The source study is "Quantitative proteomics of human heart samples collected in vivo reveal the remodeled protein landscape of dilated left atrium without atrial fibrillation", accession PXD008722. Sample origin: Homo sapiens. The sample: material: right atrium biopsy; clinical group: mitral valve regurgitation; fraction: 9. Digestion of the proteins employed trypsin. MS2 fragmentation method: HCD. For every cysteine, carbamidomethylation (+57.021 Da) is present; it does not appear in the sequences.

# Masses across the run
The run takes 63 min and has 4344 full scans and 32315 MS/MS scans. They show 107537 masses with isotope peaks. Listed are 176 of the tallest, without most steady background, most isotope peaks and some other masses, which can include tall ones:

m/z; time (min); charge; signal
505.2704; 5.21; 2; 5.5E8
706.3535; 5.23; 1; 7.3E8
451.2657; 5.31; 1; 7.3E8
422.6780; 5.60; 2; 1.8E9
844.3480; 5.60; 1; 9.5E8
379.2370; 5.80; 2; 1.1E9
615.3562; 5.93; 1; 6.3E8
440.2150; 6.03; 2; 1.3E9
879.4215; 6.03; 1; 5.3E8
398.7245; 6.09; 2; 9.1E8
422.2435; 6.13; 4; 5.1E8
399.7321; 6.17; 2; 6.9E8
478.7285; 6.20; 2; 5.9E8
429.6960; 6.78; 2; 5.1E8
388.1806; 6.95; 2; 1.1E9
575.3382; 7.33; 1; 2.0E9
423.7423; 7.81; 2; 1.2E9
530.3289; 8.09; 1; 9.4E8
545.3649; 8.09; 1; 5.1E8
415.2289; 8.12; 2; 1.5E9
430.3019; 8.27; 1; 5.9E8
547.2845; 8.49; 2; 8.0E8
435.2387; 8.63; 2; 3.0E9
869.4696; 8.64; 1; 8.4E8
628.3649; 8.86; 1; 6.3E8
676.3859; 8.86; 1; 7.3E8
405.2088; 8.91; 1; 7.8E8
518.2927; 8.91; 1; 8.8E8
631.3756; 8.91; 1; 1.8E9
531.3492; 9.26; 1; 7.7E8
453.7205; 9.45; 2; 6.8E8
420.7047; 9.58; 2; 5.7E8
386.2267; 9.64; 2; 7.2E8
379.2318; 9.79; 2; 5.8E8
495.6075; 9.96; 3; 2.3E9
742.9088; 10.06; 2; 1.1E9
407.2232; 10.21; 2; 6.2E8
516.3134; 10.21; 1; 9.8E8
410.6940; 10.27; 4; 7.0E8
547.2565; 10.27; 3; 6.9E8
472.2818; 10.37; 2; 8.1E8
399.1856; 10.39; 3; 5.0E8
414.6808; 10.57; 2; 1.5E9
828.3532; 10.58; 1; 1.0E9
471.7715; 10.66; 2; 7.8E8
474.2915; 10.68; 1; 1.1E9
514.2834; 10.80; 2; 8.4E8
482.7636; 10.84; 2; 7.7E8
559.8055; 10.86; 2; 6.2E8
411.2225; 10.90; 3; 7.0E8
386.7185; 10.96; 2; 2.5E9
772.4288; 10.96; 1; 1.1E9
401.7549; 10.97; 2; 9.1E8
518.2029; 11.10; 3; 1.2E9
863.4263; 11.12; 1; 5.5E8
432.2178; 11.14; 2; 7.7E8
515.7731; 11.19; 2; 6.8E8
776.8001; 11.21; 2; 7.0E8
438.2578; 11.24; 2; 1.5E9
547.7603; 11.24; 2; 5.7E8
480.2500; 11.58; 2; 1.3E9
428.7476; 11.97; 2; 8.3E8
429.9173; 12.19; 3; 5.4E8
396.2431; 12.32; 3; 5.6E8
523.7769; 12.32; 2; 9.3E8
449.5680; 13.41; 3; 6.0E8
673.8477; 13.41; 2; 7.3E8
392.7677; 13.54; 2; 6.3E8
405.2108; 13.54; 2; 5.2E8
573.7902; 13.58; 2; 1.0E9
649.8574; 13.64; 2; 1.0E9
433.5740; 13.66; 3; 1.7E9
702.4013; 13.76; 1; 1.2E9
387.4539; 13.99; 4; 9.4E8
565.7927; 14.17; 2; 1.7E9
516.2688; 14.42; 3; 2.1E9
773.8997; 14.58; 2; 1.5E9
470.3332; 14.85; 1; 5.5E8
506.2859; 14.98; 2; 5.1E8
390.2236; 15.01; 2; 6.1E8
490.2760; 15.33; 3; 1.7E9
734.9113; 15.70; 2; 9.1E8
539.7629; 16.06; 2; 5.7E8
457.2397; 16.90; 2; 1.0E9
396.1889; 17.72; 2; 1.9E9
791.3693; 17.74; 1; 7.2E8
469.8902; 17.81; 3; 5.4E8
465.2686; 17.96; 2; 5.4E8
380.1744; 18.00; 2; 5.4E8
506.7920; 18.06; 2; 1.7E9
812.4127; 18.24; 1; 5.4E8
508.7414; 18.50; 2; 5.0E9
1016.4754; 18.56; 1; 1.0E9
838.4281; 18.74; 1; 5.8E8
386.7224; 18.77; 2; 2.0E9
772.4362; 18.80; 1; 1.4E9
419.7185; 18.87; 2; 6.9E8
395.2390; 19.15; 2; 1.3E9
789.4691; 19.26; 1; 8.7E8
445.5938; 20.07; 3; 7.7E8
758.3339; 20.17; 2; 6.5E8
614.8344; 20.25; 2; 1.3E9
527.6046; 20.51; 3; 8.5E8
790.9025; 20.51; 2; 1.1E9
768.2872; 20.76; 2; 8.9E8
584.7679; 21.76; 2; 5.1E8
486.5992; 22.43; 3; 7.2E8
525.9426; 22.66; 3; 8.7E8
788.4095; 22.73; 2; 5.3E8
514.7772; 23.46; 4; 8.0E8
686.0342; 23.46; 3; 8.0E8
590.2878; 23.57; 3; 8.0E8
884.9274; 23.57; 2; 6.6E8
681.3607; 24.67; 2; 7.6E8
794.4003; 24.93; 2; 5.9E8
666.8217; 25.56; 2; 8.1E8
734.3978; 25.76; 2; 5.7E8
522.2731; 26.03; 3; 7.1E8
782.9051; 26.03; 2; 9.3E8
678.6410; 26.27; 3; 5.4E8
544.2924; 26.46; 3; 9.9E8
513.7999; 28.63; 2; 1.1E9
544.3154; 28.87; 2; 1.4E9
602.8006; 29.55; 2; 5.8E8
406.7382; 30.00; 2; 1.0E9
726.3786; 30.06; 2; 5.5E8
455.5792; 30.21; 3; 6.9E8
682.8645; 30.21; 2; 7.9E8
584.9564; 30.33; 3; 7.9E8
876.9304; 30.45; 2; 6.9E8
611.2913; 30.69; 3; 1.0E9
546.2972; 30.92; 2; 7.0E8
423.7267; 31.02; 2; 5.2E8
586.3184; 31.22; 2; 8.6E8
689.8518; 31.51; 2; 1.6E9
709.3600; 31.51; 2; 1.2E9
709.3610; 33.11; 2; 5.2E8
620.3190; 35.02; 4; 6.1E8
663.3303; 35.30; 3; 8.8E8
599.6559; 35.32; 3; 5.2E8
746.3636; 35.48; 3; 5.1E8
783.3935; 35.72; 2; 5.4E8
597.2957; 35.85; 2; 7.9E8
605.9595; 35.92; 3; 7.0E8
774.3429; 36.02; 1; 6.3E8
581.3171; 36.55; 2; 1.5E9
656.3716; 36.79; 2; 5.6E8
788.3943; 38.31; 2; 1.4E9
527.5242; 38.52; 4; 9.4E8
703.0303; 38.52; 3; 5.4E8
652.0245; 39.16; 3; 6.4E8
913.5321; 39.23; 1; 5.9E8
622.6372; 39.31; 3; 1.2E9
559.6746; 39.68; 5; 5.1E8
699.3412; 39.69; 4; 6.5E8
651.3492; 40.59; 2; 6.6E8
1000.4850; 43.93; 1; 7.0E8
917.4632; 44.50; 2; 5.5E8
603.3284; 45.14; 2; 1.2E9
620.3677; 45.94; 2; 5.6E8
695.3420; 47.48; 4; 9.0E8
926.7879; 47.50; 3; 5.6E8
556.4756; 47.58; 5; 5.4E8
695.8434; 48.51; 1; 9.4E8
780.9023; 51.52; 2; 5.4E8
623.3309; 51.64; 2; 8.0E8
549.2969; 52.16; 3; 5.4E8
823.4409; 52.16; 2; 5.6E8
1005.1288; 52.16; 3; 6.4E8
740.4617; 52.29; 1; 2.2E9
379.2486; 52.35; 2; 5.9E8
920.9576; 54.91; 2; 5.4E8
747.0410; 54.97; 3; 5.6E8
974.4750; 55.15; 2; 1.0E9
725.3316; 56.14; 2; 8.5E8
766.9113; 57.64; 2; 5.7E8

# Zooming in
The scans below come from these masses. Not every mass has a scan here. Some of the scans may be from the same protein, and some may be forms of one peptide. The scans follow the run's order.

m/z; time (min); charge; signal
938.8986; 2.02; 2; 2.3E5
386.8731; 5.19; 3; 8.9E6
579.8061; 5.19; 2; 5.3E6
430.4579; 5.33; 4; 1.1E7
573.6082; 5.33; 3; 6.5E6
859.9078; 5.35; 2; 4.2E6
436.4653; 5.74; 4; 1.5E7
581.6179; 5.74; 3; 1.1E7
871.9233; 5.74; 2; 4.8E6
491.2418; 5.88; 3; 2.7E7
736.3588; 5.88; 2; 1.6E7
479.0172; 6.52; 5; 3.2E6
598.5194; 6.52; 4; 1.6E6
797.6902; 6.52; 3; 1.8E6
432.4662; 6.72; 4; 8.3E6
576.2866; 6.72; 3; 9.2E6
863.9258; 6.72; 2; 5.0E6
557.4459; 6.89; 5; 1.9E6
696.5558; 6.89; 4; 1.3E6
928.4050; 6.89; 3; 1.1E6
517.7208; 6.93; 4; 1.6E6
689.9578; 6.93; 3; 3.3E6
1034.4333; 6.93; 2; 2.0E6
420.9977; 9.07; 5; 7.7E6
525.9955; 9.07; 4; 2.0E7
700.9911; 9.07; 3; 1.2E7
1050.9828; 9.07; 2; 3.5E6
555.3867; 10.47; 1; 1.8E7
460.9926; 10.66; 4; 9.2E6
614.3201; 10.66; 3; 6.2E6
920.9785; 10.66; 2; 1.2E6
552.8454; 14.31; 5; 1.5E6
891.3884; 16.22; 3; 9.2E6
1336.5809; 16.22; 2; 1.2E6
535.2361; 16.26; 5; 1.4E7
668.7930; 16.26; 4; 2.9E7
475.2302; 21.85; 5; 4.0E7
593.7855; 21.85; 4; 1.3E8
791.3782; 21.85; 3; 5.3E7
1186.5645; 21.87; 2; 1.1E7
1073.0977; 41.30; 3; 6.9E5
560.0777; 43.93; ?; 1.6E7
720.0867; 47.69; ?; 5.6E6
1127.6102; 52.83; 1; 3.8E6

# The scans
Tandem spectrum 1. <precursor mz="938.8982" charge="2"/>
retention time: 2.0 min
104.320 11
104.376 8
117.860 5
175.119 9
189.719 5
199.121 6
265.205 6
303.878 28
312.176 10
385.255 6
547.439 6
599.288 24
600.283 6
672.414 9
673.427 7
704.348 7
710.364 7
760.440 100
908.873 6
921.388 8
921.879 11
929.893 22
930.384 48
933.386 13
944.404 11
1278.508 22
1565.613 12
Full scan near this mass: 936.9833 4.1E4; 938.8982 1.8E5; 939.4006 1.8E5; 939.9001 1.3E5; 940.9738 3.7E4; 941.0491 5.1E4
Possible peptides:
1) GHRGHGSEDTEDSAEHR - 90%
What each peak is: 175.12 (y1); 312.18 (y2); 599.29 (y5); 944.40 (y8); 933.39 (b9); 1278.51 (b12); 1565.61 (b15); 929.89 (precursor-H2O²⁺); 930.38 (precursor-NH3²⁺)

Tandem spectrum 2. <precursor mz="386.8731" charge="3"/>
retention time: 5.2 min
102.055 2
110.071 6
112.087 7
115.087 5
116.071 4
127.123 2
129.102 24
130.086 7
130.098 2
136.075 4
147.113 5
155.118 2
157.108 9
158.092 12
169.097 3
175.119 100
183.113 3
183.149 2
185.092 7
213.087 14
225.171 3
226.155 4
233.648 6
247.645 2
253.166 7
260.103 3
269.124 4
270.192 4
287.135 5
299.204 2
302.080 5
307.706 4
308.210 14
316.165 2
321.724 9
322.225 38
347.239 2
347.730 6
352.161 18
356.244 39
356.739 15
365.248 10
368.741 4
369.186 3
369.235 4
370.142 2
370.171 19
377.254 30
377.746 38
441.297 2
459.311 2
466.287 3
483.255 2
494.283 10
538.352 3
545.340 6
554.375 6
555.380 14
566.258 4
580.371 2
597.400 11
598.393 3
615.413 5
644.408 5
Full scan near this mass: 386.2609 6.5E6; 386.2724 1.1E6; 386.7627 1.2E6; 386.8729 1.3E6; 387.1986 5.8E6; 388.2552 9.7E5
Possible peptides:
1) IRSHVATCSK - 90%
What each peak is: 147.11 (y1); 566.26 (y5); 270.19 (b2); 494.28 (b4); 247.65 (b4²⁺); 129.10 (y1-H2O); 130.09 (y1-NH3); 253.17 (b2-NH3); 466.29 (a4); 110.07 (imm. H); 112.09 (imm. R-NH3)

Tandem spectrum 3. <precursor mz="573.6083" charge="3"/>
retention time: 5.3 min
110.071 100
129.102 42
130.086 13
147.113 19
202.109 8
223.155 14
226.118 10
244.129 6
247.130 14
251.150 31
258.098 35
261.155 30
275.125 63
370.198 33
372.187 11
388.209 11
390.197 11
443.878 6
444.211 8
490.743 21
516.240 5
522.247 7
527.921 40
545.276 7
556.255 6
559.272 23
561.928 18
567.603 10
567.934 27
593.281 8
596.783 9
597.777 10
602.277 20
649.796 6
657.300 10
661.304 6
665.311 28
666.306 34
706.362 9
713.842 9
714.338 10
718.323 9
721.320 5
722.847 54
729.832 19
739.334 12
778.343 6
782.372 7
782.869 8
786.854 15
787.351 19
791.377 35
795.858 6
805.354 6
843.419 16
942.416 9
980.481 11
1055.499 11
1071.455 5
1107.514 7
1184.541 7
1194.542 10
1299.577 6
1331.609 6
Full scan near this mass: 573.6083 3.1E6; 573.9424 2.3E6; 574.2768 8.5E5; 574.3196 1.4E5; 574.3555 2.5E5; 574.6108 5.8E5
Possible peptides:
1) HHLHSPRDHPDENK - 99%
What each peak is: 147.11 (y1); 261.16 (y2); 390.20 (y3); 602.28 (y5); 739.33 (y6); 1107.51 (y9); 1194.54 (y10); 597.78 (y10²⁺); 1331.61 (y11); 666.31 (y11²⁺); 722.85 (y12²⁺); 791.38 (y13²⁺); 527.92 (y13³⁺); 275.13 (b2); 388.21 (b3); 980.48 (b8); 490.74 (b8²⁺); 559.27 (b9²⁺); 665.31 (b11²⁺); 729.83 (b12²⁺); 786.85 (b13²⁺); 129.10 (y1-H2O); 130.09 (y1-NH3); 244.13 (y2-NH3); 372.19 (y3-H2O); 721.32 (y6-H2O); 657.30 (y11-H2O²⁺); 713.84 (y12-H2O²⁺); 714.34 (y12-NH3²⁺); 782.37 (y13-H2O²⁺); 782.87 (y13-NH3²⁺); 370.20 (b3-H2O); 778.34 (b13-NH3²⁺); 247.13 (a2); 567.60 (precursor-H2O³⁺); 567.93 (precursor-NH3³⁺); 223.16 (internal HL-CO); 251.15 (internal HL); 718.32 (internal PRDHPD); 110.07 (imm. H); 787.35 (b13²⁺+i)

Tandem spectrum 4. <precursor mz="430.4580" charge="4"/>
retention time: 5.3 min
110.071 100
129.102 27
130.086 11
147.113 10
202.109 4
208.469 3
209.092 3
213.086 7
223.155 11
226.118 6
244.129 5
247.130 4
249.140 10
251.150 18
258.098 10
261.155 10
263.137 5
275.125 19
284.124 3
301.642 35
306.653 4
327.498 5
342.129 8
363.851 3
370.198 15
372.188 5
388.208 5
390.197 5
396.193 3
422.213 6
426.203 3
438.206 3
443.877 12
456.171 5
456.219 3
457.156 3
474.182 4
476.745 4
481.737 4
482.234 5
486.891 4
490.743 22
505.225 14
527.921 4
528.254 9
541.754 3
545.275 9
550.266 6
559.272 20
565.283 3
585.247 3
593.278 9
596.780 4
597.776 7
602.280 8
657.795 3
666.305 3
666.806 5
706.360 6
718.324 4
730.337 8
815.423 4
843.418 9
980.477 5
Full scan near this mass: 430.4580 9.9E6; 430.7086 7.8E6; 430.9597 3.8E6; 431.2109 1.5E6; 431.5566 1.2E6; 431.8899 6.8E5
The same neutral mass as scan 3, at another charge and at about the same time. Shared peaks include that scan's b9²⁺, y1, y2, y3, y5, y10²⁺, y11²⁺ and y13³⁺.
Possible peptides:
1) HHLHSPRDHPDENK - 99%
What each peak is: 147.11 (y1); 261.16 (y2); 390.20 (y3); 505.23 (y4); 602.28 (y5); 301.64 (y5²⁺); 597.78 (y10²⁺); 666.31 (y11²⁺); 482.23 (y12³⁺); 527.92 (y13³⁺); 396.19 (y13⁴⁺); 275.13 (b2); 388.21 (b3); 263.14 (b4²⁺); 306.65 (b5²⁺); 980.48 (b8); 490.74 (b8²⁺); 327.50 (b8³⁺); 559.27 (b9²⁺); 443.88 (b11³⁺); 486.89 (b12³⁺); 129.10 (y1-H2O); 130.09 (y1-NH3); 244.13 (y2-NH3); 372.19 (y3-H2O); 585.25 (y5-NH3); 657.80 (y11-NH3²⁺); 370.20 (b3-H2O); 481.74 (b8-H2O²⁺); 550.27 (b9-H2O²⁺); 247.13 (a2); 426.20 (precursor-NH3⁴⁺); 213.09 (internal PD); 223.16 (internal HL-CO); 251.15 (internal HL); 342.13 (internal PDE); 456.17 (internal PDEN); 456.22 (internal SPRD); 718.32 (internal PRDHPD); 110.07 (imm. H); 666.81 (y11²⁺+i)

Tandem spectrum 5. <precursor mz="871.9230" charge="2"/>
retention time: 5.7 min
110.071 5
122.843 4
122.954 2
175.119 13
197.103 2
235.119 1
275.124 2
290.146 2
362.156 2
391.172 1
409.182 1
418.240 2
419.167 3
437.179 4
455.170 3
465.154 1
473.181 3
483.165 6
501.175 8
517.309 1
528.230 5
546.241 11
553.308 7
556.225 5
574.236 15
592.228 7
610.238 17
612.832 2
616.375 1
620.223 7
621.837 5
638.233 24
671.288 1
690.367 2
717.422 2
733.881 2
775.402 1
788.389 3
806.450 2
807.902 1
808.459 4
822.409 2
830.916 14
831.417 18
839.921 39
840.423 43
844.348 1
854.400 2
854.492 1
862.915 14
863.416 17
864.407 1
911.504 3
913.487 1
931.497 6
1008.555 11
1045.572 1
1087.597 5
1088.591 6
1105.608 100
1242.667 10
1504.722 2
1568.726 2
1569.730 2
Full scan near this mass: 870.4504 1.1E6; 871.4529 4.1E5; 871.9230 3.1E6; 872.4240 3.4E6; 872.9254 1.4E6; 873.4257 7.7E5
Possible peptides:
1) EM(+15.99)SHHPPGHTVVKDR - 99%
What each peak is: 175.12 (y1); 290.15 (y2); 418.24 (y3); 517.31 (y4); 616.38 (y5); 717.42 (y6); 911.50 (y8); 1008.56 (y9); 1105.61 (y10); 553.31 (y10²⁺); 1242.67 (y11); 621.84 (y11²⁺); 690.37 (y12²⁺); 733.88 (y13²⁺); 501.18 (b4); 638.23 (b5); 1568.73 (b14); 1087.60 (y10-H2O); 1088.59 (y10-NH3); 612.83 (y11-H2O²⁺); 437.18 (b4-CH4SO); 483.17 (b4-H2O); 574.24 (b5-CH4SO); 620.22 (b5-H2O); 671.29 (b6-CH4SO); 1504.72 (b14-CH4SO); 473.18 (a4); 610.24 (a5); 839.92 (precursor-CH4SO²⁺); 862.92 (precursor-H2O²⁺); 235.12 (internal HP); 275.12 (internal HH); 362.16 (internal SHH); 110.07 (imm. H); 840.42 (precursor-CH4SO²⁺+i); 863.42 (precursor-H2O²⁺+i); 1569.73 (b14+i)

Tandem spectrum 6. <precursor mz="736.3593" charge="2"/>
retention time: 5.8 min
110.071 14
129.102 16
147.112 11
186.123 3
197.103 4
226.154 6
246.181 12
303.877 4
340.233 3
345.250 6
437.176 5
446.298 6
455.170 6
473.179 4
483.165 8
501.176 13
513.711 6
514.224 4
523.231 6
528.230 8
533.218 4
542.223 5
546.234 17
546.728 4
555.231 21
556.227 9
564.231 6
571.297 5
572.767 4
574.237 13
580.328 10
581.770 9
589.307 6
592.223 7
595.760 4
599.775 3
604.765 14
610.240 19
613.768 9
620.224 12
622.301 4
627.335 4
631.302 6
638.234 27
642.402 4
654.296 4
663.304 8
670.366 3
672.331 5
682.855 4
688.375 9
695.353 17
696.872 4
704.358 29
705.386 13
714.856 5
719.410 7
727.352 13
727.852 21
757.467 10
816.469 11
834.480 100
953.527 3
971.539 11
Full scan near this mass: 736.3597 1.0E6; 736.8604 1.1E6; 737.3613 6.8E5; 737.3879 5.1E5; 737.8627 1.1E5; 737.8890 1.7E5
Against scan 5, this peptide measures about 271.13 Da lighter. Shared peaks include scan 5's b4 and b5. Moved by the same mass: scan 5's y3 to 147.11 (y1 here), y4 to 246.18 (y2 here), y5 to 345.25 (y3 here), y6 to 446.30 (y4 here), y10 to 834.48 (y8 here).
Possible peptides:
1) EM(+15.99)SHHPPGHTVVK - 99%
What each peak is: 147.11 (y1); 246.18 (y2); 345.25 (y3); 446.30 (y4); 834.48 (y8); 971.54 (y9); 501.18 (b4); 638.23 (b5); 513.71 (b9²⁺); 564.23 (b10²⁺); 613.77 (b11²⁺); 663.30 (b12²⁺); 129.10 (y1-H2O); 719.41 (y7-H2O); 816.47 (y8-H2O); 953.53 (y9-H2O); 589.31 (y11-H2O²⁺); 437.18 (b4-CH4SO); 483.17 (b4-H2O); 574.24 (b5-CH4SO); 620.22 (b5-H2O); 555.23 (b10-H2O²⁺); 604.77 (b11-H2O²⁺); 654.30 (b12-H2O²⁺); 473.18 (a4); 610.24 (a5); 704.36 (precursor-CH4SO²⁺); 727.35 (precursor-H2O²⁺); 727.85 (precursor-NH3²⁺); 110.07 (imm. H)

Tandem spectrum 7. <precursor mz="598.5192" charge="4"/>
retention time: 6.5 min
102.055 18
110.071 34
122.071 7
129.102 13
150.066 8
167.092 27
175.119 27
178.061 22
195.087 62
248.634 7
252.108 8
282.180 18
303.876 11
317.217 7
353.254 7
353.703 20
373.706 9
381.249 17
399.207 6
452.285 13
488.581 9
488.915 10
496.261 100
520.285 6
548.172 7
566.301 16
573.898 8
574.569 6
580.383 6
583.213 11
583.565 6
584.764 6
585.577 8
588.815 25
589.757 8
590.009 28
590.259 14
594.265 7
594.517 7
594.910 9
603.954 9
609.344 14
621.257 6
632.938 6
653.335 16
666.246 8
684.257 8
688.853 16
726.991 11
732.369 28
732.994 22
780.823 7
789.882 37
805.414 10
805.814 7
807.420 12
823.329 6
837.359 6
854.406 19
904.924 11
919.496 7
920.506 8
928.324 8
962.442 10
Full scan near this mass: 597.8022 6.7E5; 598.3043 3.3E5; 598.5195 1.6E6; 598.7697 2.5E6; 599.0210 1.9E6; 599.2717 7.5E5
Possible peptides:
1) GHGSEDTEDSAEHRHHLPSHR - 99%
What each peak is: 175.12 (y1); 399.21 (y3); 496.26 (y4); 248.63 (y4²⁺); 609.34 (y5); 373.71 (y6²⁺); 520.29 (y8²⁺); 588.82 (y9²⁺); 653.34 (y10²⁺); 688.85 (y11²⁺); 732.37 (y12²⁺); 488.58 (y12³⁺); 789.88 (y13²⁺); 854.41 (y14²⁺); 904.92 (y15²⁺); 962.44 (y16²⁺); 732.99 (y19³⁺); 195.09 (b2); 252.11 (b3); 583.21 (b6); 684.26 (b7); 928.32 (b9); 823.33 (b15²⁺); 594.91 (b16³⁺); 666.25 (b7-H2O); 167.09 (a2); 594.27 (precursor-NH3⁴⁺); 102.06 (imm. E); 110.07 (imm. H); 488.92 (y12³⁺+i); 594.52 (precursor-NH3⁴⁺+i)

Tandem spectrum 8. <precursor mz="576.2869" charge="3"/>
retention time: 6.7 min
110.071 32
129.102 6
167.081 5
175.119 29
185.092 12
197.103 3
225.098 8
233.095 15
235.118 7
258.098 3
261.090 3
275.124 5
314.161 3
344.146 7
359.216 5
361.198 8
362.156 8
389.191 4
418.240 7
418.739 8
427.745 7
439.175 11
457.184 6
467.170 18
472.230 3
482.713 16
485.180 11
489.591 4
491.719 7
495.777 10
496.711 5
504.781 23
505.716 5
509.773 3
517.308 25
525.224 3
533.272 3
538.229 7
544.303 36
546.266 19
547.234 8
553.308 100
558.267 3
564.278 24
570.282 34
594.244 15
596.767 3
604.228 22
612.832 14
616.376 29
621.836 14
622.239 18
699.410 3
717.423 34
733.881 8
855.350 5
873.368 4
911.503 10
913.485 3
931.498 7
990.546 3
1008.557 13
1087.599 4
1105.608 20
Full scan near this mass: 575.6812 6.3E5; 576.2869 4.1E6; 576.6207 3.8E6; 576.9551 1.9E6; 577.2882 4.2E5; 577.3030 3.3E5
Relative to scan 5, the neutral mass is about 15.99 Da lighter. The peaks in common include scan 5's y5, y6, y8, y9, y10, y10²⁺, y11²⁺ and y13²⁺. Moved by the same mass: that scan's b4 to 485.18, b5 to 622.24.
Possible peptides:
1) EMSHHPPGHTVVKDR - 99%
What each peak is: 175.12 (y1); 418.24 (y3); 517.31 (y4); 616.38 (y5); 717.42 (y6); 359.22 (y6²⁺); 427.75 (y7²⁺); 911.50 (y8); 1008.56 (y9); 504.78 (y9²⁺); 1105.61 (y10); 553.31 (y10²⁺); 621.84 (y11²⁺); 733.88 (y13²⁺); 489.59 (y13³⁺); 533.27 (y14³⁺); 261.09 (b2); 485.18 (b4); 622.24 (b5); 873.37 (b8); 505.72 (b9²⁺); 699.41 (y6-H2O); 418.74 (y7-H2O²⁺); 990.55 (y9-H2O); 495.78 (y9-H2O²⁺); 1087.60 (y10-H2O); 544.30 (y10-H2O²⁺); 612.83 (y11-H2O²⁺); 467.17 (b4-H2O); 604.23 (b5-H2O); 855.35 (b8-H2O); 496.71 (b9-H2O²⁺); 547.23 (b10-H2O²⁺); 596.77 (b11-H2O²⁺); 233.10 (a2); 457.18 (a4); 594.24 (a5); 570.28 (precursor-H2O³⁺); 197.10 (internal SH-CO); 225.10 (internal SH); 235.12 (internal HP); 275.12 (internal HH); 344.15 (internal SHH-H2O); 362.16 (internal SHH); 389.19 (internal HPPG); 110.07 (imm. H)

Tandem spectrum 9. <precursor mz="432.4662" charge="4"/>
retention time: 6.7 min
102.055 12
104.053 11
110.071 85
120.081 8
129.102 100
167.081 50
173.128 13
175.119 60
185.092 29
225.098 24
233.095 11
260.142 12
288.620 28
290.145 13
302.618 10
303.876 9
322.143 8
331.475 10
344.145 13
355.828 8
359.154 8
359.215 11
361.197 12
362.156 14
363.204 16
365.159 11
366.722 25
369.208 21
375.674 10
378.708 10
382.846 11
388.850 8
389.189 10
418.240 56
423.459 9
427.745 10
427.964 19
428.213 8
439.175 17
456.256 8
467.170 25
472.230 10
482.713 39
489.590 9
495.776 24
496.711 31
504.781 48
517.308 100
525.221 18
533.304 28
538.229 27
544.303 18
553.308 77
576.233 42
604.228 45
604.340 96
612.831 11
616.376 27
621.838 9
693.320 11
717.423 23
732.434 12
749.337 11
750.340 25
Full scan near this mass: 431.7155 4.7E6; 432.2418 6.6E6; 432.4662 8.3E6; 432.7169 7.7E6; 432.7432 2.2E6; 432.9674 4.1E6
Same neutral mass as scan 8, at another charge and at about the same time. Recurring here: scan 8's y5, y6, y6²⁺, y7²⁺, y9²⁺, y10²⁺, y11²⁺ and y13³⁺.
Possible peptides:
1) EMSHHPPGHTVVKDR - 99%
What each peak is: 175.12 (y1); 290.15 (y2); 418.24 (y3); 517.31 (y4); 616.38 (y5); 717.42 (y6); 359.22 (y6²⁺); 427.75 (y7²⁺); 456.26 (y8²⁺); 504.78 (y9²⁺); 553.31 (y10²⁺); 369.21 (y10³⁺); 621.84 (y11²⁺); 489.59 (y13³⁺); 495.78 (y9-H2O²⁺); 544.30 (y10-H2O²⁺); 612.83 (y11-H2O²⁺); 467.17 (b4-H2O); 604.23 (b5-H2O); 302.62 (b5-H2O²⁺); 496.71 (b9-H2O²⁺); 102.06 (a1); 233.10 (a2); 427.96 (precursor-H2O⁴⁺); 428.21 (precursor-NH3⁴⁺); 225.10 (internal SH); 344.15 (internal SHH-H2O); 362.16 (internal SHH); 104.05 (imm. M); 110.07 (imm. H)

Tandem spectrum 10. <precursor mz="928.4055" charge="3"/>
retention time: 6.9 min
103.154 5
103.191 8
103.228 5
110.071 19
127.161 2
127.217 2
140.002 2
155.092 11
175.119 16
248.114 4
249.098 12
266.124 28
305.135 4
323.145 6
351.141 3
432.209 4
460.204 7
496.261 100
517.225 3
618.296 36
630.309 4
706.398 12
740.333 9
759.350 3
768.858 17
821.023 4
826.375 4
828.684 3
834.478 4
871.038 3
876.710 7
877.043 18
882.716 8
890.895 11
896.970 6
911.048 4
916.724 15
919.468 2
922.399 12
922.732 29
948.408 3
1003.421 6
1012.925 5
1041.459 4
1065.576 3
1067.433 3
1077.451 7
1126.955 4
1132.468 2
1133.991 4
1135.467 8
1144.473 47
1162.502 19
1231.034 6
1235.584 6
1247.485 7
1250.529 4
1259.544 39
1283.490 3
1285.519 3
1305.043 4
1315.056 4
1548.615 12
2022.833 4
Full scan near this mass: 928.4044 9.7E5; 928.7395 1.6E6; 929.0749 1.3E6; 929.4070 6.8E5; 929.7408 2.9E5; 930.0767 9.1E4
Possible peptides:
1) HQGHGIEEDEDVSDGHHHRDPSHR - 99%
What each peak is: 175.12 (y1); 496.26 (y4); 1235.58 (y10); 618.30 (y10²⁺); 768.86 (y13²⁺); 826.38 (y14²⁺); 890.90 (y15²⁺); 948.41 (y16²⁺); 1012.93 (y17²⁺); 1077.45 (y18²⁺); 1133.99 (y19²⁺); 1162.50 (y20²⁺); 1231.03 (y21²⁺); 821.02 (y21³⁺); 1259.54 (y22²⁺); 882.72 (y23³⁺); 266.12 (b2); 323.15 (b3); 460.20 (b4); 517.23 (b5); 630.31 (b6); 759.35 (b7); 1003.42 (b9); 1132.47 (b10); 1247.49 (b11); 1548.62 (b14); 1144.47 (b20²⁺); 1305.04 (b23²⁺); 1250.53 (y22-H2O²⁺); 1315.06 (y23-NH3²⁺); 248.11 (b2-H2O); 249.10 (b2-NH3); 305.14 (b3-H2O); 1135.47 (b20-H2O²⁺); 432.21 (a4); 922.40 (precursor-H2O³⁺); 922.73 (precursor-NH3³⁺); 110.07 (imm. H)

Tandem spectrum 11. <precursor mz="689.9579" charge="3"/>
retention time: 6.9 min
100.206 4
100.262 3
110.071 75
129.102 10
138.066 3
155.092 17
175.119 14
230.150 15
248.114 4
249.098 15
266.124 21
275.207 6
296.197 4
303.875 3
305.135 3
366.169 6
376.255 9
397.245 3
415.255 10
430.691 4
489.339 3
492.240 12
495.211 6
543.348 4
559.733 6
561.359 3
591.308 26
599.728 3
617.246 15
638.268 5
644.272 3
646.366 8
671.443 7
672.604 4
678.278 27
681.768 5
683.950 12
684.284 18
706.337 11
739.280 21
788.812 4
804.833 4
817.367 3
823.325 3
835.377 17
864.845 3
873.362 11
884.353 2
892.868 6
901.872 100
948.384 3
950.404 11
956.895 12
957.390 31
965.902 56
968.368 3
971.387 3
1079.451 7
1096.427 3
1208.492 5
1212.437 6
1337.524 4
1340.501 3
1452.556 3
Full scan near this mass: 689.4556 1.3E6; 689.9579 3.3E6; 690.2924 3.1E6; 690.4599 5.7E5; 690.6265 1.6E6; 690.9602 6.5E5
Possible peptides:
1) HQGHRDEEEDEDVSTER - 99%
What each peak is: 175.12 (y1); 492.24 (y4); 591.31 (y5); 706.34 (y6); 835.38 (y7); 950.40 (y8); 1079.45 (y9); 1208.49 (y10); 1337.52 (y11); 1452.56 (y12); 804.83 (y13²⁺); 873.36 (y14²⁺); 901.87 (y15²⁺); 965.90 (y16²⁺); 644.27 (y16³⁺); 266.12 (b2); 366.17 (b6²⁺); 430.69 (b7²⁺); 495.21 (b8²⁺); 559.73 (b9²⁺); 617.25 (b10²⁺); 681.77 (b11²⁺); 739.28 (b12²⁺); 788.81 (b13²⁺); 817.37 (y7-H2O); 864.85 (y14-NH3²⁺); 892.87 (y15-H2O²⁺); 956.90 (y16-H2O²⁺); 957.39 (y16-NH3²⁺); 248.11 (b2-H2O); 249.10 (b2-NH3); 305.14 (b3-H2O); 823.33 (b14-H2O²⁺); 683.95 (precursor-H2O³⁺); 684.28 (precursor-NH3³⁺); 110.07 (imm. H)

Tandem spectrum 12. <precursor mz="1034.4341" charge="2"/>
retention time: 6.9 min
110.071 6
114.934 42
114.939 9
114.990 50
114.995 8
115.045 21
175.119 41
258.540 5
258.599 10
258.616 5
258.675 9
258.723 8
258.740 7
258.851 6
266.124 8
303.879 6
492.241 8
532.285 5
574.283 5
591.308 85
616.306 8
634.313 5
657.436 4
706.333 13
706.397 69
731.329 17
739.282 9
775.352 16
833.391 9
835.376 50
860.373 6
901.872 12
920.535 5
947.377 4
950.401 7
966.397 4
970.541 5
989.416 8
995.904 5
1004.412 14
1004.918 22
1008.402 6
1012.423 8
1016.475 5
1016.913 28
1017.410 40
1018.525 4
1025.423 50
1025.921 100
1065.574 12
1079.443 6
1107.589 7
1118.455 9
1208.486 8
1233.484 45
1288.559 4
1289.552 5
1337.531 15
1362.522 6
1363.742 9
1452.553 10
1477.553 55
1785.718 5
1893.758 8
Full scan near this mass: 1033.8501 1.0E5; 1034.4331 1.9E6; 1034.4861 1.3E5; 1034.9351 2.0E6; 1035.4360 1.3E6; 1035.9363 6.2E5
Same neutral mass as scan 11, in a different charge state and at about the same time. Recurring here: that scan's y6, y7, y8, y9, y10, y11, y12 and y15²⁺.
Possible peptides:
1) HQGHRDEEEDEDVSTER - 99%
What each peak is: 175.12 (y1); 492.24 (y4); 591.31 (y5); 706.33 (y6); 835.38 (y7); 950.40 (y8); 1079.44 (y9); 1208.49 (y10); 1337.53 (y11); 1452.55 (y12); 901.87 (y15²⁺); 266.12 (b2); 616.31 (b5); 731.33 (b6); 860.37 (b7); 989.42 (b8); 1118.46 (b9); 1233.48 (b10); 1362.52 (b11); 1477.55 (b12); 739.28 (b12²⁺); 1893.76 (b16); 947.38 (b16²⁺); 574.28 (y5-NH3); 1785.72 (y15-NH3); 1025.42 (precursor-H2O²⁺); 1025.92 (precursor-NH3²⁺); 110.07 (imm. H)

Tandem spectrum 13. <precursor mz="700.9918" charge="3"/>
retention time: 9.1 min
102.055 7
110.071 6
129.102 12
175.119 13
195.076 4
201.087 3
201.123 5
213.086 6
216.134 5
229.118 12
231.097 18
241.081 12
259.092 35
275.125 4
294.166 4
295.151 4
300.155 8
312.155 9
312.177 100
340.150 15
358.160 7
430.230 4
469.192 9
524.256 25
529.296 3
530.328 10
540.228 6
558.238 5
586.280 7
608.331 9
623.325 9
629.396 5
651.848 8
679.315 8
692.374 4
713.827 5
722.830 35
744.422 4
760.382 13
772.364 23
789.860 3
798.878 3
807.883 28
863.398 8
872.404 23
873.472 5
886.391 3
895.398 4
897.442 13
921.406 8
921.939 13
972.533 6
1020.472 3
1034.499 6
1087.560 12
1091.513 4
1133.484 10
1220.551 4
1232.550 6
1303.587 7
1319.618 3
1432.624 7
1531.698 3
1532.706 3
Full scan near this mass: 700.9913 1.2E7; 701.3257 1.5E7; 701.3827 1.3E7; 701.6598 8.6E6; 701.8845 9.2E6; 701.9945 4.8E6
Possible peptides:
1) EEVEAVSGEHHHHVPDHR - 99%
What each peak is: 175.12 (y1); 312.18 (y2); 524.26 (y4); 623.33 (y5); 760.38 (y6); 897.44 (y7); 1034.50 (y8); 586.28 (y9²⁺); 679.32 (y11²⁺); 722.83 (y12²⁺); 772.36 (y13²⁺); 807.88 (y14²⁺); 872.40 (y15²⁺); 921.94 (y16²⁺); 259.09 (b2); 358.16 (b3); 558.24 (b5); 895.40 (b16²⁺); 294.17 (y2-H2O); 295.15 (y2-NH3); 713.83 (y12-H2O²⁺); 798.88 (y14-H2O²⁺); 863.40 (y15-H2O²⁺); 241.08 (b2-H2O); 340.15 (b3-H2O); 469.19 (b4-H2O); 540.23 (b5-H2O); 886.39 (b16-H2O²⁺); 102.06 (a1); 231.10 (a2); 201.09 (internal EA); 201.12 (internal EV-CO); 213.09 (internal PD); 229.12 (internal EV); 275.13 (internal HH); 300.16 (internal VEA); 312.16 (internal VPD); 110.07 (imm. H)

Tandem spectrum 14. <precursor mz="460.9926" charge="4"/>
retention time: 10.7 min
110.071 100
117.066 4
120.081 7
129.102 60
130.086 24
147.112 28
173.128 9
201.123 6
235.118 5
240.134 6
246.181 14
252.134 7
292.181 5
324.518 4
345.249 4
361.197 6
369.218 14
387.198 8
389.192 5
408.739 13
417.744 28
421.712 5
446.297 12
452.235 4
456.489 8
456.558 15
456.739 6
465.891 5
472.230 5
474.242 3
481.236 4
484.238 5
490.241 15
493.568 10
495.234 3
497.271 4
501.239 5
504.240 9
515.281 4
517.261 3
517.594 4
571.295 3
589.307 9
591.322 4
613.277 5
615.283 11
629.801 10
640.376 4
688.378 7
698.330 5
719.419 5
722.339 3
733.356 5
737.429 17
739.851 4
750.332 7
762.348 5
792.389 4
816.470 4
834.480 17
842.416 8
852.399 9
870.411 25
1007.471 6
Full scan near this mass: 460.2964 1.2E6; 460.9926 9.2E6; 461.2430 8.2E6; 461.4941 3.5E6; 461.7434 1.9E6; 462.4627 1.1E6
Against scan 6, the neutral mass is about 369.24 Da heavier. Shared peaks include scan 6's y1, y2, y3, y4 and y8. Shifted by that mass, divided by the ion's charge: scan 6's b4 to 870.41 (b8 here), b5 to 1007.47 (b9 here), b9²⁺ to 698.33 (b13²⁺ here).
Possible peptides:
1) GSIKEMSHHPPGHTVVK - 99%
What each peak is: 147.11 (y1); 246.18 (y2); 345.25 (y3); 173.13 (y3²⁺); 446.30 (y4); 292.18 (y5²⁺); 640.38 (y6); 737.43 (y7); 369.22 (y7²⁺); 834.48 (y8); 417.74 (y8²⁺); 324.52 (y9³⁺); 515.28 (b5); 733.36 (b7); 870.41 (b8); 1007.47 (b9); 504.24 (b9²⁺); 629.80 (b12²⁺); 698.33 (b13²⁺); 465.89 (b13³⁺); 129.10 (y1-H2O); 130.09 (y1-NH3); 719.42 (y7-H2O); 816.47 (y8-H2O); 408.74 (y8-H2O²⁺); 240.13 (b3-H2O); 497.27 (b5-H2O); 852.40 (b8-H2O); 495.23 (b9-H2O²⁺); 739.85 (b14-H2O²⁺); 117.07 (a2); 842.42 (a8); 456.49 (precursor-H2O⁴⁺); 456.74 (precursor-NH3⁴⁺); 201.12 (internal SI); 235.12 (internal HP); 252.13 (internal PPG); 389.19 (internal HPPG); 490.24 (internal PPGHT); 589.31 (internal PPGHTV); 591.32 (internal PGHTVV); 110.07 (imm. H)

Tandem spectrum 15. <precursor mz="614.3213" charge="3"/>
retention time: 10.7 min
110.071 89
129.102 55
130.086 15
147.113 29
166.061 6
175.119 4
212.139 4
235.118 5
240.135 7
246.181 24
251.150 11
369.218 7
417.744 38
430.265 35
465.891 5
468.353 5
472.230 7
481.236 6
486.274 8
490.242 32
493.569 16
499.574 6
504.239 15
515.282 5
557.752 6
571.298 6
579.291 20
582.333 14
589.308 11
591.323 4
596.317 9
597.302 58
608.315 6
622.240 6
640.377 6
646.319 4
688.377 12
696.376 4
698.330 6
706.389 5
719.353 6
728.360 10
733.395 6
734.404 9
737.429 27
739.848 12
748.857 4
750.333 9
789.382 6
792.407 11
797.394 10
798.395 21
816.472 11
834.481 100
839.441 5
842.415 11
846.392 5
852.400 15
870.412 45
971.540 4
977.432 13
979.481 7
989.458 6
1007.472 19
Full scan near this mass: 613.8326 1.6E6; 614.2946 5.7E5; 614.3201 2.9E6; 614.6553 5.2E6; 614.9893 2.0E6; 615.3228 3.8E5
The same neutral mass as scan 14, at another charge and at about the same time. Recurring here: scan 14's b13²⁺, y1, y2, y6, y7, y7²⁺, y8 and y8²⁺.
Possible peptides:
1) GSIKEMSHHPPGHTVVK - 99%
What each peak is: 147.11 (y1); 246.18 (y2); 640.38 (y6); 737.43 (y7); 369.22 (y7²⁺); 834.48 (y8); 417.74 (y8²⁺); 971.54 (y9); 486.27 (y9²⁺); 728.36 (y13²⁺); 792.41 (y14²⁺); 515.28 (b5); 646.32 (b6); 870.41 (b8); 1007.47 (b9); 504.24 (b9²⁺); 698.33 (b13²⁺); 748.86 (b14²⁺); 798.40 (b15²⁺); 129.10 (y1-H2O); 130.09 (y1-NH3); 816.47 (y8-H2O); 589.31 (y11-H2O²⁺); 719.35 (y13-H2O²⁺); 240.14 (b3-H2O); 852.40 (b8-H2O); 989.46 (b9-H2O); 739.85 (b14-H2O²⁺); 789.38 (b15-H2O²⁺); 842.42 (a8); 979.48 (a9); 608.32 (precursor-H2O³⁺); 235.12 (internal HP); 490.24 (internal PPGHT); 591.32 (internal PGHTVV); 110.07 (imm. H)

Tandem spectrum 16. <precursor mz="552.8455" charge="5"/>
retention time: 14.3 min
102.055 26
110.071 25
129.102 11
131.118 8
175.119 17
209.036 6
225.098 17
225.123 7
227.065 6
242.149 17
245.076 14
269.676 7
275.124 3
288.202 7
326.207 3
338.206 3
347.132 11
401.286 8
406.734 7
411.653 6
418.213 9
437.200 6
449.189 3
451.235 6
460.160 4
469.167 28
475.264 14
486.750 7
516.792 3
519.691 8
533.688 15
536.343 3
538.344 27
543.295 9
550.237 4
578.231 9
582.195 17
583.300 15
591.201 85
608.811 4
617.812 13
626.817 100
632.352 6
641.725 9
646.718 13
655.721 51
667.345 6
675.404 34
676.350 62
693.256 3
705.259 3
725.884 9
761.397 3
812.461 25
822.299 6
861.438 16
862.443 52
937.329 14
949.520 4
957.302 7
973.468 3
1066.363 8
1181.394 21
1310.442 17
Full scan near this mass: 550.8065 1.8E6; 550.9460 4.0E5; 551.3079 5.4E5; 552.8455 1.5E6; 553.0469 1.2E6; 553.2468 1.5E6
Possible peptides:
1) SHSHQ(+0.98)DEDEDEVVSSEHHHHILR - 98%
What each peak is: 175.12 (y1); 288.20 (y2); 401.29 (y3); 538.34 (y4); 269.68 (y4²⁺); 675.40 (y5); 338.21 (y5²⁺); 812.46 (y6); 406.73 (y6²⁺); 949.52 (y7); 475.26 (y7²⁺); 583.30 (y9²⁺); 626.82 (y10²⁺); 418.21 (y10³⁺); 676.35 (y11²⁺); 451.24 (y11³⁺); 725.88 (y12²⁺); 225.10 (b2); 449.19 (b4); 578.23 (b5); 693.26 (b6); 347.13 (b6²⁺); 822.30 (b7); 411.65 (b7²⁺); 937.33 (b8); 469.17 (b8²⁺); 1066.36 (b9); 533.69 (b9²⁺); 1181.39 (b10); 591.20 (b10²⁺); 1310.44 (b11); 655.72 (b11²⁺); 705.26 (b12²⁺); 617.81 (y10-H2O²⁺); 667.35 (y11-H2O²⁺); 460.16 (b8-H2O²⁺); 582.20 (b10-H2O²⁺); 646.72 (b11-H2O²⁺); 550.24 (a5); 245.08 (internal Q(+0.98)D); 275.12 (internal HH); 102.06 (imm. E); 110.07 (imm. H)

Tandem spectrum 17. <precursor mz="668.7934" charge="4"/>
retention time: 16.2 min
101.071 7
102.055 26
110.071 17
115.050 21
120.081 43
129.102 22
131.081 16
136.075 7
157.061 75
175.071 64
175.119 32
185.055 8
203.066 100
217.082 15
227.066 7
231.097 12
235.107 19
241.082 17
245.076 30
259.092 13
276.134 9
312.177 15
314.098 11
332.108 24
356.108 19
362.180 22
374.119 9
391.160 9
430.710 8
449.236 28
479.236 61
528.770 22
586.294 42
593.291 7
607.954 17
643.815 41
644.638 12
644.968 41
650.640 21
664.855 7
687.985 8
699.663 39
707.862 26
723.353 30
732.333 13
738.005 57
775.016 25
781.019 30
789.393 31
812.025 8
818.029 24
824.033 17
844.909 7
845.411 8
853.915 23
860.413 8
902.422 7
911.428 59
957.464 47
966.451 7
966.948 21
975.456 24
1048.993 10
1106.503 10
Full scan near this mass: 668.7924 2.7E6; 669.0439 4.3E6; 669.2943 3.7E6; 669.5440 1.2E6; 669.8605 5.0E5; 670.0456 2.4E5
Possible peptides:
1) SDEEDFQDEYKTEVPHHHHHR - 99%
What each peak is: 175.12 (y1); 312.18 (y2); 449.24 (y3); 586.29 (y4); 723.35 (y5); 362.18 (y5²⁺); 860.41 (y6); 430.71 (y6²⁺); 957.46 (y7); 479.24 (y7²⁺); 528.77 (y8²⁺); 593.29 (y9²⁺); 643.82 (y10²⁺); 707.86 (y11²⁺); 789.39 (y12²⁺); 853.92 (y13²⁺); 911.43 (y14²⁺); 607.95 (y14³⁺); 975.46 (y15²⁺); 650.64 (y15³⁺); 1048.99 (y16²⁺); 699.66 (y16³⁺); 1106.50 (y17²⁺); 738.01 (y17³⁺); 781.02 (y18³⁺); 824.03 (y19³⁺); 203.07 (b2); 332.11 (b3); 844.91 (y13-H2O²⁺); 902.42 (y14-H2O²⁺); 966.45 (y15-H2O²⁺); 966.95 (y15-NH3²⁺); 185.06 (b2-H2O); 314.10 (b3-H2O); 175.07 (a2); 217.08 (internal DE-CO); 227.07 (internal DE-H2O); 231.10 (internal TE); 241.08 (internal EE-H2O); 245.08 (internal DE); 259.09 (internal EE); 276.13 (internal FQ); 356.11 (internal DEE-H2O); 374.12 (internal DEE); 391.16 (internal DFQ); 101.07 (imm. Q); 102.06 (imm. E); 110.07 (imm. H); 120.08 (imm. F); 136.08 (imm. Y); 845.41 (y13-H2O²⁺+i)

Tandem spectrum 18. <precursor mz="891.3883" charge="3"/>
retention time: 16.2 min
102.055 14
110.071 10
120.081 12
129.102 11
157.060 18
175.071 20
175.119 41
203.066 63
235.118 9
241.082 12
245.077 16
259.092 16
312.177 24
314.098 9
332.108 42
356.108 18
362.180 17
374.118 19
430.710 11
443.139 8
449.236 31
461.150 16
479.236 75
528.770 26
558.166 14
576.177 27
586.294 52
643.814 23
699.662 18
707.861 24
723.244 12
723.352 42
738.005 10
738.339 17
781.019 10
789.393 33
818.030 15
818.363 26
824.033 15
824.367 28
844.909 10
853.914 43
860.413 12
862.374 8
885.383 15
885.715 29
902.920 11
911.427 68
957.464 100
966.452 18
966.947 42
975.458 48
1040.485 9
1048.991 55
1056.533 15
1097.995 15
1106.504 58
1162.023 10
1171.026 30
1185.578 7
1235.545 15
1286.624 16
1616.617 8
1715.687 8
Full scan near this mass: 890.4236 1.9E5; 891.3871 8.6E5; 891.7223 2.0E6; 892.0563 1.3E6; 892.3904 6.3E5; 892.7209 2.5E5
The same neutral mass as scan 17, at another charge and at about the same time. The peaks in common include that scan's y12²⁺, y13²⁺, y14²⁺, y15²⁺, y16²⁺, y17²⁺, y18³⁺ and y19³⁺.
Possible peptides:
1) SDEEDFQDEYKTEVPHHHHHR - 99%
What each peak is: 175.12 (y1); 312.18 (y2); 449.24 (y3); 586.29 (y4); 723.35 (y5); 362.18 (y5²⁺); 860.41 (y6); 430.71 (y6²⁺); 957.46 (y7); 479.24 (y7²⁺); 1056.53 (y8); 528.77 (y8²⁺); 1185.58 (y9); 1286.62 (y10); 643.81 (y10²⁺); 707.86 (y11²⁺); 789.39 (y12²⁺); 853.91 (y13²⁺); 911.43 (y14²⁺); 975.46 (y15²⁺); 1048.99 (y16²⁺); 1106.50 (y17²⁺); 1171.03 (y18²⁺); 781.02 (y18³⁺); 1235.55 (y19²⁺); 824.03 (y19³⁺); 862.37 (y20³⁺); 203.07 (b2); 332.11 (b3); 461.15 (b4); 576.18 (b5); 723.24 (b6); 1616.62 (b13); 1715.69 (b14); 844.91 (y13-H2O²⁺); 902.92 (y14-NH3²⁺); 966.45 (y15-H2O²⁺); 966.95 (y15-NH3²⁺); 1040.49 (y16-NH3²⁺); 1098.00 (y17-NH3²⁺); 1162.02 (y18-H2O²⁺); 314.10 (b3-H2O); 443.14 (b4-H2O); 558.17 (b5-H2O); 175.07 (a2); 885.38 (precursor-H2O³⁺); 885.72 (precursor-NH3³⁺); 235.12 (internal PH); 241.08 (internal EE-H2O); 245.08 (internal DE); 259.09 (internal EE); 356.11 (internal DEE-H2O); 374.12 (internal DEE); 102.06 (imm. E); 110.07 (imm. H); 120.08 (imm. F); 824.37 (y19³⁺+i)

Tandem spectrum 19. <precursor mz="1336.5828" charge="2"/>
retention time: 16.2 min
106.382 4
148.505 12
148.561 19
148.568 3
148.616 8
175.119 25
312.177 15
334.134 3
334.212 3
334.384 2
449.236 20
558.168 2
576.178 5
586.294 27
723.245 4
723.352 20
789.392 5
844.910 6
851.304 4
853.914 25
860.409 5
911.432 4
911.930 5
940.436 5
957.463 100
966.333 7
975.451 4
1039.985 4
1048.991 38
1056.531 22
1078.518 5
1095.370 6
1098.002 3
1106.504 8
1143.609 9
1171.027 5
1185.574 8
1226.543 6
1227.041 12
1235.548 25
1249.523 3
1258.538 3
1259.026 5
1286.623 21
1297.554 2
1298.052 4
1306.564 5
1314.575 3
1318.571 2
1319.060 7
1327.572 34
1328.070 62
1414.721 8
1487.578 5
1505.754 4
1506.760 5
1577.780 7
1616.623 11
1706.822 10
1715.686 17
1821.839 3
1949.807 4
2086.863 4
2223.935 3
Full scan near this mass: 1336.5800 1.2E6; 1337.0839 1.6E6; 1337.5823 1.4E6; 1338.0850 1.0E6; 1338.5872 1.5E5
Same neutral mass as scan 17, in a different charge state and at about the same time. Shared peaks include that scan's y6, y7, y12²⁺, y13²⁺, y14²⁺, y15²⁺, y16²⁺ and y17²⁺.
Possible peptides:
1) SDEEDFQDEYKTEVPHHHHHR - 99%
What each peak is: 175.12 (y1); 312.18 (y2); 449.24 (y3); 586.29 (y4); 723.35 (y5); 860.41 (y6); 957.46 (y7); 1056.53 (y8); 1185.57 (y9); 1286.62 (y10); 1414.72 (y11); 1577.78 (y12); 789.39 (y12²⁺); 1706.82 (y13); 853.91 (y13²⁺); 1821.84 (y14); 911.43 (y14²⁺); 975.45 (y15²⁺); 1048.99 (y16²⁺); 1106.50 (y17²⁺); 1171.03 (y18²⁺); 1235.55 (y19²⁺); 576.18 (b5); 723.25 (b6); 851.30 (b7); 966.33 (b8); 1095.37 (b9); 1487.58 (b12); 1616.62 (b13); 1715.69 (b14); 1949.81 (b16); 2086.86 (b17); 2223.94 (b18); 1249.52 (b20²⁺); 940.44 (y7-NH3); 844.91 (y13-H2O²⁺); 1039.99 (y16-H2O²⁺); 1226.54 (y19-H2O²⁺); 1227.04 (y19-NH3²⁺); 558.17 (b5-H2O); 1327.57 (precursor-H2O²⁺); 1328.07 (precursor-NH3²⁺); 911.93 (y14²⁺+i)

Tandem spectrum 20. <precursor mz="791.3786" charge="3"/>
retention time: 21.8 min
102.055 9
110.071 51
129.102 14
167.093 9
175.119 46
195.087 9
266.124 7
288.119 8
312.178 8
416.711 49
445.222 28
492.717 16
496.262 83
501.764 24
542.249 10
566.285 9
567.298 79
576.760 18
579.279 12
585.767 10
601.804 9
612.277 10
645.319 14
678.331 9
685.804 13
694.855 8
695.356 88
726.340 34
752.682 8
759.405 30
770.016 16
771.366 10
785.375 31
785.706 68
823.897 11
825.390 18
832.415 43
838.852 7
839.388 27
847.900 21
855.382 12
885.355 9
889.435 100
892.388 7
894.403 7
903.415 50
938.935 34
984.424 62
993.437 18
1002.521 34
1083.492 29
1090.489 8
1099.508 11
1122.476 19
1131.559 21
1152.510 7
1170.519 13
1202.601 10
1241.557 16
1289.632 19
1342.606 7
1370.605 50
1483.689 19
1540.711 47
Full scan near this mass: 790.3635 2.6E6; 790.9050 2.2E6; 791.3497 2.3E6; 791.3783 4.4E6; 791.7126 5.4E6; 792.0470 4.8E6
Possible peptides:
1) VPREEDEEVSAELGHQAPSHR - 95%
What each peak is: 175.12 (y1); 312.18 (y2); 496.26 (y4); 567.30 (y5); 695.36 (y6); 832.42 (y7); 416.71 (y7²⁺); 889.44 (y8); 445.22 (y8²⁺); 1002.52 (y9); 501.76 (y9²⁺); 1131.56 (y10); 566.29 (y10²⁺); 1202.60 (y11); 601.80 (y11²⁺); 1289.63 (y12); 645.32 (y12²⁺); 694.86 (y13²⁺); 823.90 (y15²⁺); 726.34 (b6); 855.38 (b7); 984.42 (b8); 492.72 (b8²⁺); 1083.49 (b9); 542.25 (b9²⁺); 1170.52 (b10); 585.77 (b10²⁺); 1241.56 (b11); 1370.61 (b12); 685.80 (b12²⁺); 1483.69 (b13); 1540.71 (b14); 839.39 (b15²⁺); 903.42 (b16²⁺); 938.94 (b17²⁺); 1099.51 (b20²⁺); 678.33 (y6-NH3); 1152.51 (b10-H2O); 576.76 (b10-H2O²⁺); 612.28 (b11-H2O²⁺); 894.40 (b16-H2O²⁺); 1342.61 (a12); 785.38 (precursor-H2O³⁺); 785.71 (precursor-NH3³⁺); 167.09 (internal GH-CO); 195.09 (internal GH); 266.12 (internal HQ); 288.12 (internal SAE); 102.06 (imm. E); 110.07 (imm. H)

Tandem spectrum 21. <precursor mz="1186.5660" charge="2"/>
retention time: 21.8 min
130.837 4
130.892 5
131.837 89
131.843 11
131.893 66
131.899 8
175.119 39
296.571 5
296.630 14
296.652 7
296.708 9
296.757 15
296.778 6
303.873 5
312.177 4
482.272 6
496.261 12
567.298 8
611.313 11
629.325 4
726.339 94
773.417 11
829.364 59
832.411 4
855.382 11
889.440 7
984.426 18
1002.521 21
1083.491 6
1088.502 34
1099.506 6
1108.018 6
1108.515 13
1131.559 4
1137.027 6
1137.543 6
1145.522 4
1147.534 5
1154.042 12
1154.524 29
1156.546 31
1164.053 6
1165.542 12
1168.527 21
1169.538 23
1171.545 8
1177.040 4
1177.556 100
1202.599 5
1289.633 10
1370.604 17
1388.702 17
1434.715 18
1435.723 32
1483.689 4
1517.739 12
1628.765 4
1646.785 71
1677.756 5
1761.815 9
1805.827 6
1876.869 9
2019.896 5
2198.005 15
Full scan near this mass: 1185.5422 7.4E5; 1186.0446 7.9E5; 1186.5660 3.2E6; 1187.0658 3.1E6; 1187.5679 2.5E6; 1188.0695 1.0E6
The same neutral mass as scan 20, in a different charge state and at about the same time. The peaks in common include scan 20's y4, y5, y7, y8, y9, y10, y11 and y12.
Possible peptides:
1) VPREEDEEVSAELGHQAPSHR - 99%
What each peak is: 175.12 (y1); 312.18 (y2); 496.26 (y4); 567.30 (y5); 832.41 (y7); 889.44 (y8); 1002.52 (y9); 1131.56 (y10); 1202.60 (y11); 1289.63 (y12); 1388.70 (y13); 1517.74 (y14); 1646.79 (y15); 1761.82 (y16); 2019.90 (y18); 1088.50 (y19²⁺); 1137.03 (y20²⁺); 482.27 (b4); 611.31 (b5); 726.34 (b6); 855.38 (b7); 984.43 (b8); 1083.49 (b9); 1370.60 (b12); 1483.69 (b13); 1677.76 (b15); 1805.83 (b16); 1876.87 (b17); 2198.01 (b20); 1099.51 (b20²⁺); 1628.77 (y15-H2O); 1177.56 (precursor-H2O²⁺)

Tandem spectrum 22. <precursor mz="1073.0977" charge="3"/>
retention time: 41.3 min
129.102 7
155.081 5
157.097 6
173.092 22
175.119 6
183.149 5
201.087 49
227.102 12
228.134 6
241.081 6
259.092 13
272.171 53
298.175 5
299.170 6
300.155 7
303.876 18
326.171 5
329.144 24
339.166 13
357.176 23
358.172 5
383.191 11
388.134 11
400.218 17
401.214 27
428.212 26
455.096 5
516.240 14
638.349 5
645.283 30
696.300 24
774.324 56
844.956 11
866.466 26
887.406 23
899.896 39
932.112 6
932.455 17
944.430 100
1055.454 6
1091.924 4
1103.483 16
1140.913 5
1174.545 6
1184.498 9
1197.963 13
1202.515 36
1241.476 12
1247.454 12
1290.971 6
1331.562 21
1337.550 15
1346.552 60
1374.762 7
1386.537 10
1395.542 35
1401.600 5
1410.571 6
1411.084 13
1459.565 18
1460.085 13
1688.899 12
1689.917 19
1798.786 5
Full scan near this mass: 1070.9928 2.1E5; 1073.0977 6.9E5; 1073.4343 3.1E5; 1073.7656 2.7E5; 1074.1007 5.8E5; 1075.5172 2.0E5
Possible peptides:
1) AEVGAPLSPDHS(+79.97)EEEEEEEEGLEEDEPR - 85%
What each peak is: 175.12 (y1); 272.17 (y2); 401.21 (y3); 516.24 (y4); 645.28 (y5); 774.32 (y6); 887.41 (y7); 944.43 (y8); 1202.52 (y10); 1331.56 (y11); 1140.91 (y18²⁺); 1395.54 (y23²⁺); 1459.57 (y25²⁺); 201.09 (b2); 300.16 (b3); 357.18 (b4); 428.21 (b5); 638.35 (b7); 1055.45 (y9-H2O); 1184.50 (y10-H2O); 1091.92 (y18-H3PO4²⁺); 1197.96 (y20-H3PO4²⁺); 1241.48 (y21-H3PO4²⁺); 1346.55 (y23-H3PO4²⁺); 1386.54 (y23-H2O²⁺); 1410.57 (y25-H3PO4²⁺); 339.17 (b4-H2O); 173.09 (a2); 400.22 (a5); 129.10 (internal VG-CO); 157.10 (internal VG); 227.10 (internal EP); 228.13 (internal VGA); 241.08 (internal EE-H2O); 259.09 (internal EE); 298.18 (internal PLS); 388.13 (internal EEE); 1411.08 (y25-H3PO4²⁺+i)

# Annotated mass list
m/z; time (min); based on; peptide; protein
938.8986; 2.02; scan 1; GHRGHGSEDTEDSAEHR; HRC
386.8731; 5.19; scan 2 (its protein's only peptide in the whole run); IRSHVATCSK; RNF114 (rests on one peptide)
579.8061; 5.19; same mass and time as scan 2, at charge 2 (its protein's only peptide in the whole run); IRSHVATCSK; RNF114 (rests on one peptide)
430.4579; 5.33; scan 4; HHLHSPRDHPDENK; HRC
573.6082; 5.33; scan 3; HHLHSPRDHPDENK; HRC
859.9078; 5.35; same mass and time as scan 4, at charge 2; HHLHSPRDHPDENK; HRC
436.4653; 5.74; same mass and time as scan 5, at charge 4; EM(+15.99)SHHPPGHTVVKDR; HRC
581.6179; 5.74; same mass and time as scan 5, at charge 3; EM(+15.99)SHHPPGHTVVKDR; HRC
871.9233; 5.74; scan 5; EM(+15.99)SHHPPGHTVVKDR; HRC
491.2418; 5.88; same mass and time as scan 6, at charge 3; EM(+15.99)SHHPPGHTVVK; HRC
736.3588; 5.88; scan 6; EM(+15.99)SHHPPGHTVVK; HRC
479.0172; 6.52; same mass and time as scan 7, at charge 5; GHGSEDTEDSAEHRHHLPSHR; HRC
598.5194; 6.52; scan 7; GHGSEDTEDSAEHRHHLPSHR; HRC
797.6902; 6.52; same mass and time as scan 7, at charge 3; GHGSEDTEDSAEHRHHLPSHR; HRC
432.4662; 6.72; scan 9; EMSHHPPGHTVVKDR; HRC
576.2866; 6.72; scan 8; EMSHHPPGHTVVKDR; HRC
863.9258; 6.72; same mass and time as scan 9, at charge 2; EMSHHPPGHTVVKDR; HRC
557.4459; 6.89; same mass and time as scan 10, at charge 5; HQGHGIEEDEDVSDGHHHRDPSHR; HRC
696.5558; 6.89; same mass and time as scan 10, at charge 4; HQGHGIEEDEDVSDGHHHRDPSHR; HRC
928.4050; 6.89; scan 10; HQGHGIEEDEDVSDGHHHRDPSHR; HRC
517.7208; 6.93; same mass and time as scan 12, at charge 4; HQGHRDEEEDEDVSTER; HRC
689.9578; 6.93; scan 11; HQGHRDEEEDEDVSTER; HRC
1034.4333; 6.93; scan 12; HQGHRDEEEDEDVSTER; HRC
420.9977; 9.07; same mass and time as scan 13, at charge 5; EEVEAVSGEHHHHVPDHR; HRC
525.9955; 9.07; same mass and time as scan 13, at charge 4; EEVEAVSGEHHHHVPDHR; HRC
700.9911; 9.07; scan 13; EEVEAVSGEHHHHVPDHR; HRC
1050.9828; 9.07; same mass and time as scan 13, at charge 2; EEVEAVSGEHHHHVPDHR; HRC
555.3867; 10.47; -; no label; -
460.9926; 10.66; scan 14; GSIKEMSHHPPGHTVVK; HRC
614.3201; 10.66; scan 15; GSIKEMSHHPPGHTVVK; HRC
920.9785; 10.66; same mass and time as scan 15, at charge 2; GSIKEMSHHPPGHTVVK; HRC
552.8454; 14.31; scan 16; SHSHQ(+0.98)DEDEDEVVSSEHHHHILR; HRC
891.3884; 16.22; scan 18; SDEEDFQDEYKTEVPHHHHHR; HRC
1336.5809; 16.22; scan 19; SDEEDFQDEYKTEVPHHHHHR; HRC
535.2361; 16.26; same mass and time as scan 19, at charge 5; SDEEDFQDEYKTEVPHHHHHR; HRC
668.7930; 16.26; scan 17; SDEEDFQDEYKTEVPHHHHHR; HRC
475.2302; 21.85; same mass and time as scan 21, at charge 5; VPREEDEEVSAELGHQAPSHR; HRC
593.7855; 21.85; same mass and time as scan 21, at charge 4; VPREEDEEVSAELGHQAPSHR; HRC
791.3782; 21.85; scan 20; VPREEDEEVSAELGHQAPSHR; HRC
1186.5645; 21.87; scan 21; VPREEDEEVSAELGHQAPSHR; HRC
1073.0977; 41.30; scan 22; AEVGAPLSPDHS(+79.97)EEEEEEEEGLEEDEPR; HRC
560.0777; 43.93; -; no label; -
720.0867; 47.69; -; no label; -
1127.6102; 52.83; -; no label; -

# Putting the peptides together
- Scans 1, 3, 4, 5, 6, 7, 8, 9, 10, 11, 12, 13, 14, 15, 16, 17, 18, 19, 20, 21 and 22: 13 peptides of Sarcoplasmic reticulum histidine-rich calcium-binding protein (HRC, P23327). These scans cover residues 59-72, 133-179, 273-296, 327-361, 401-442, 456-474 and 556-583 of its 699 residues.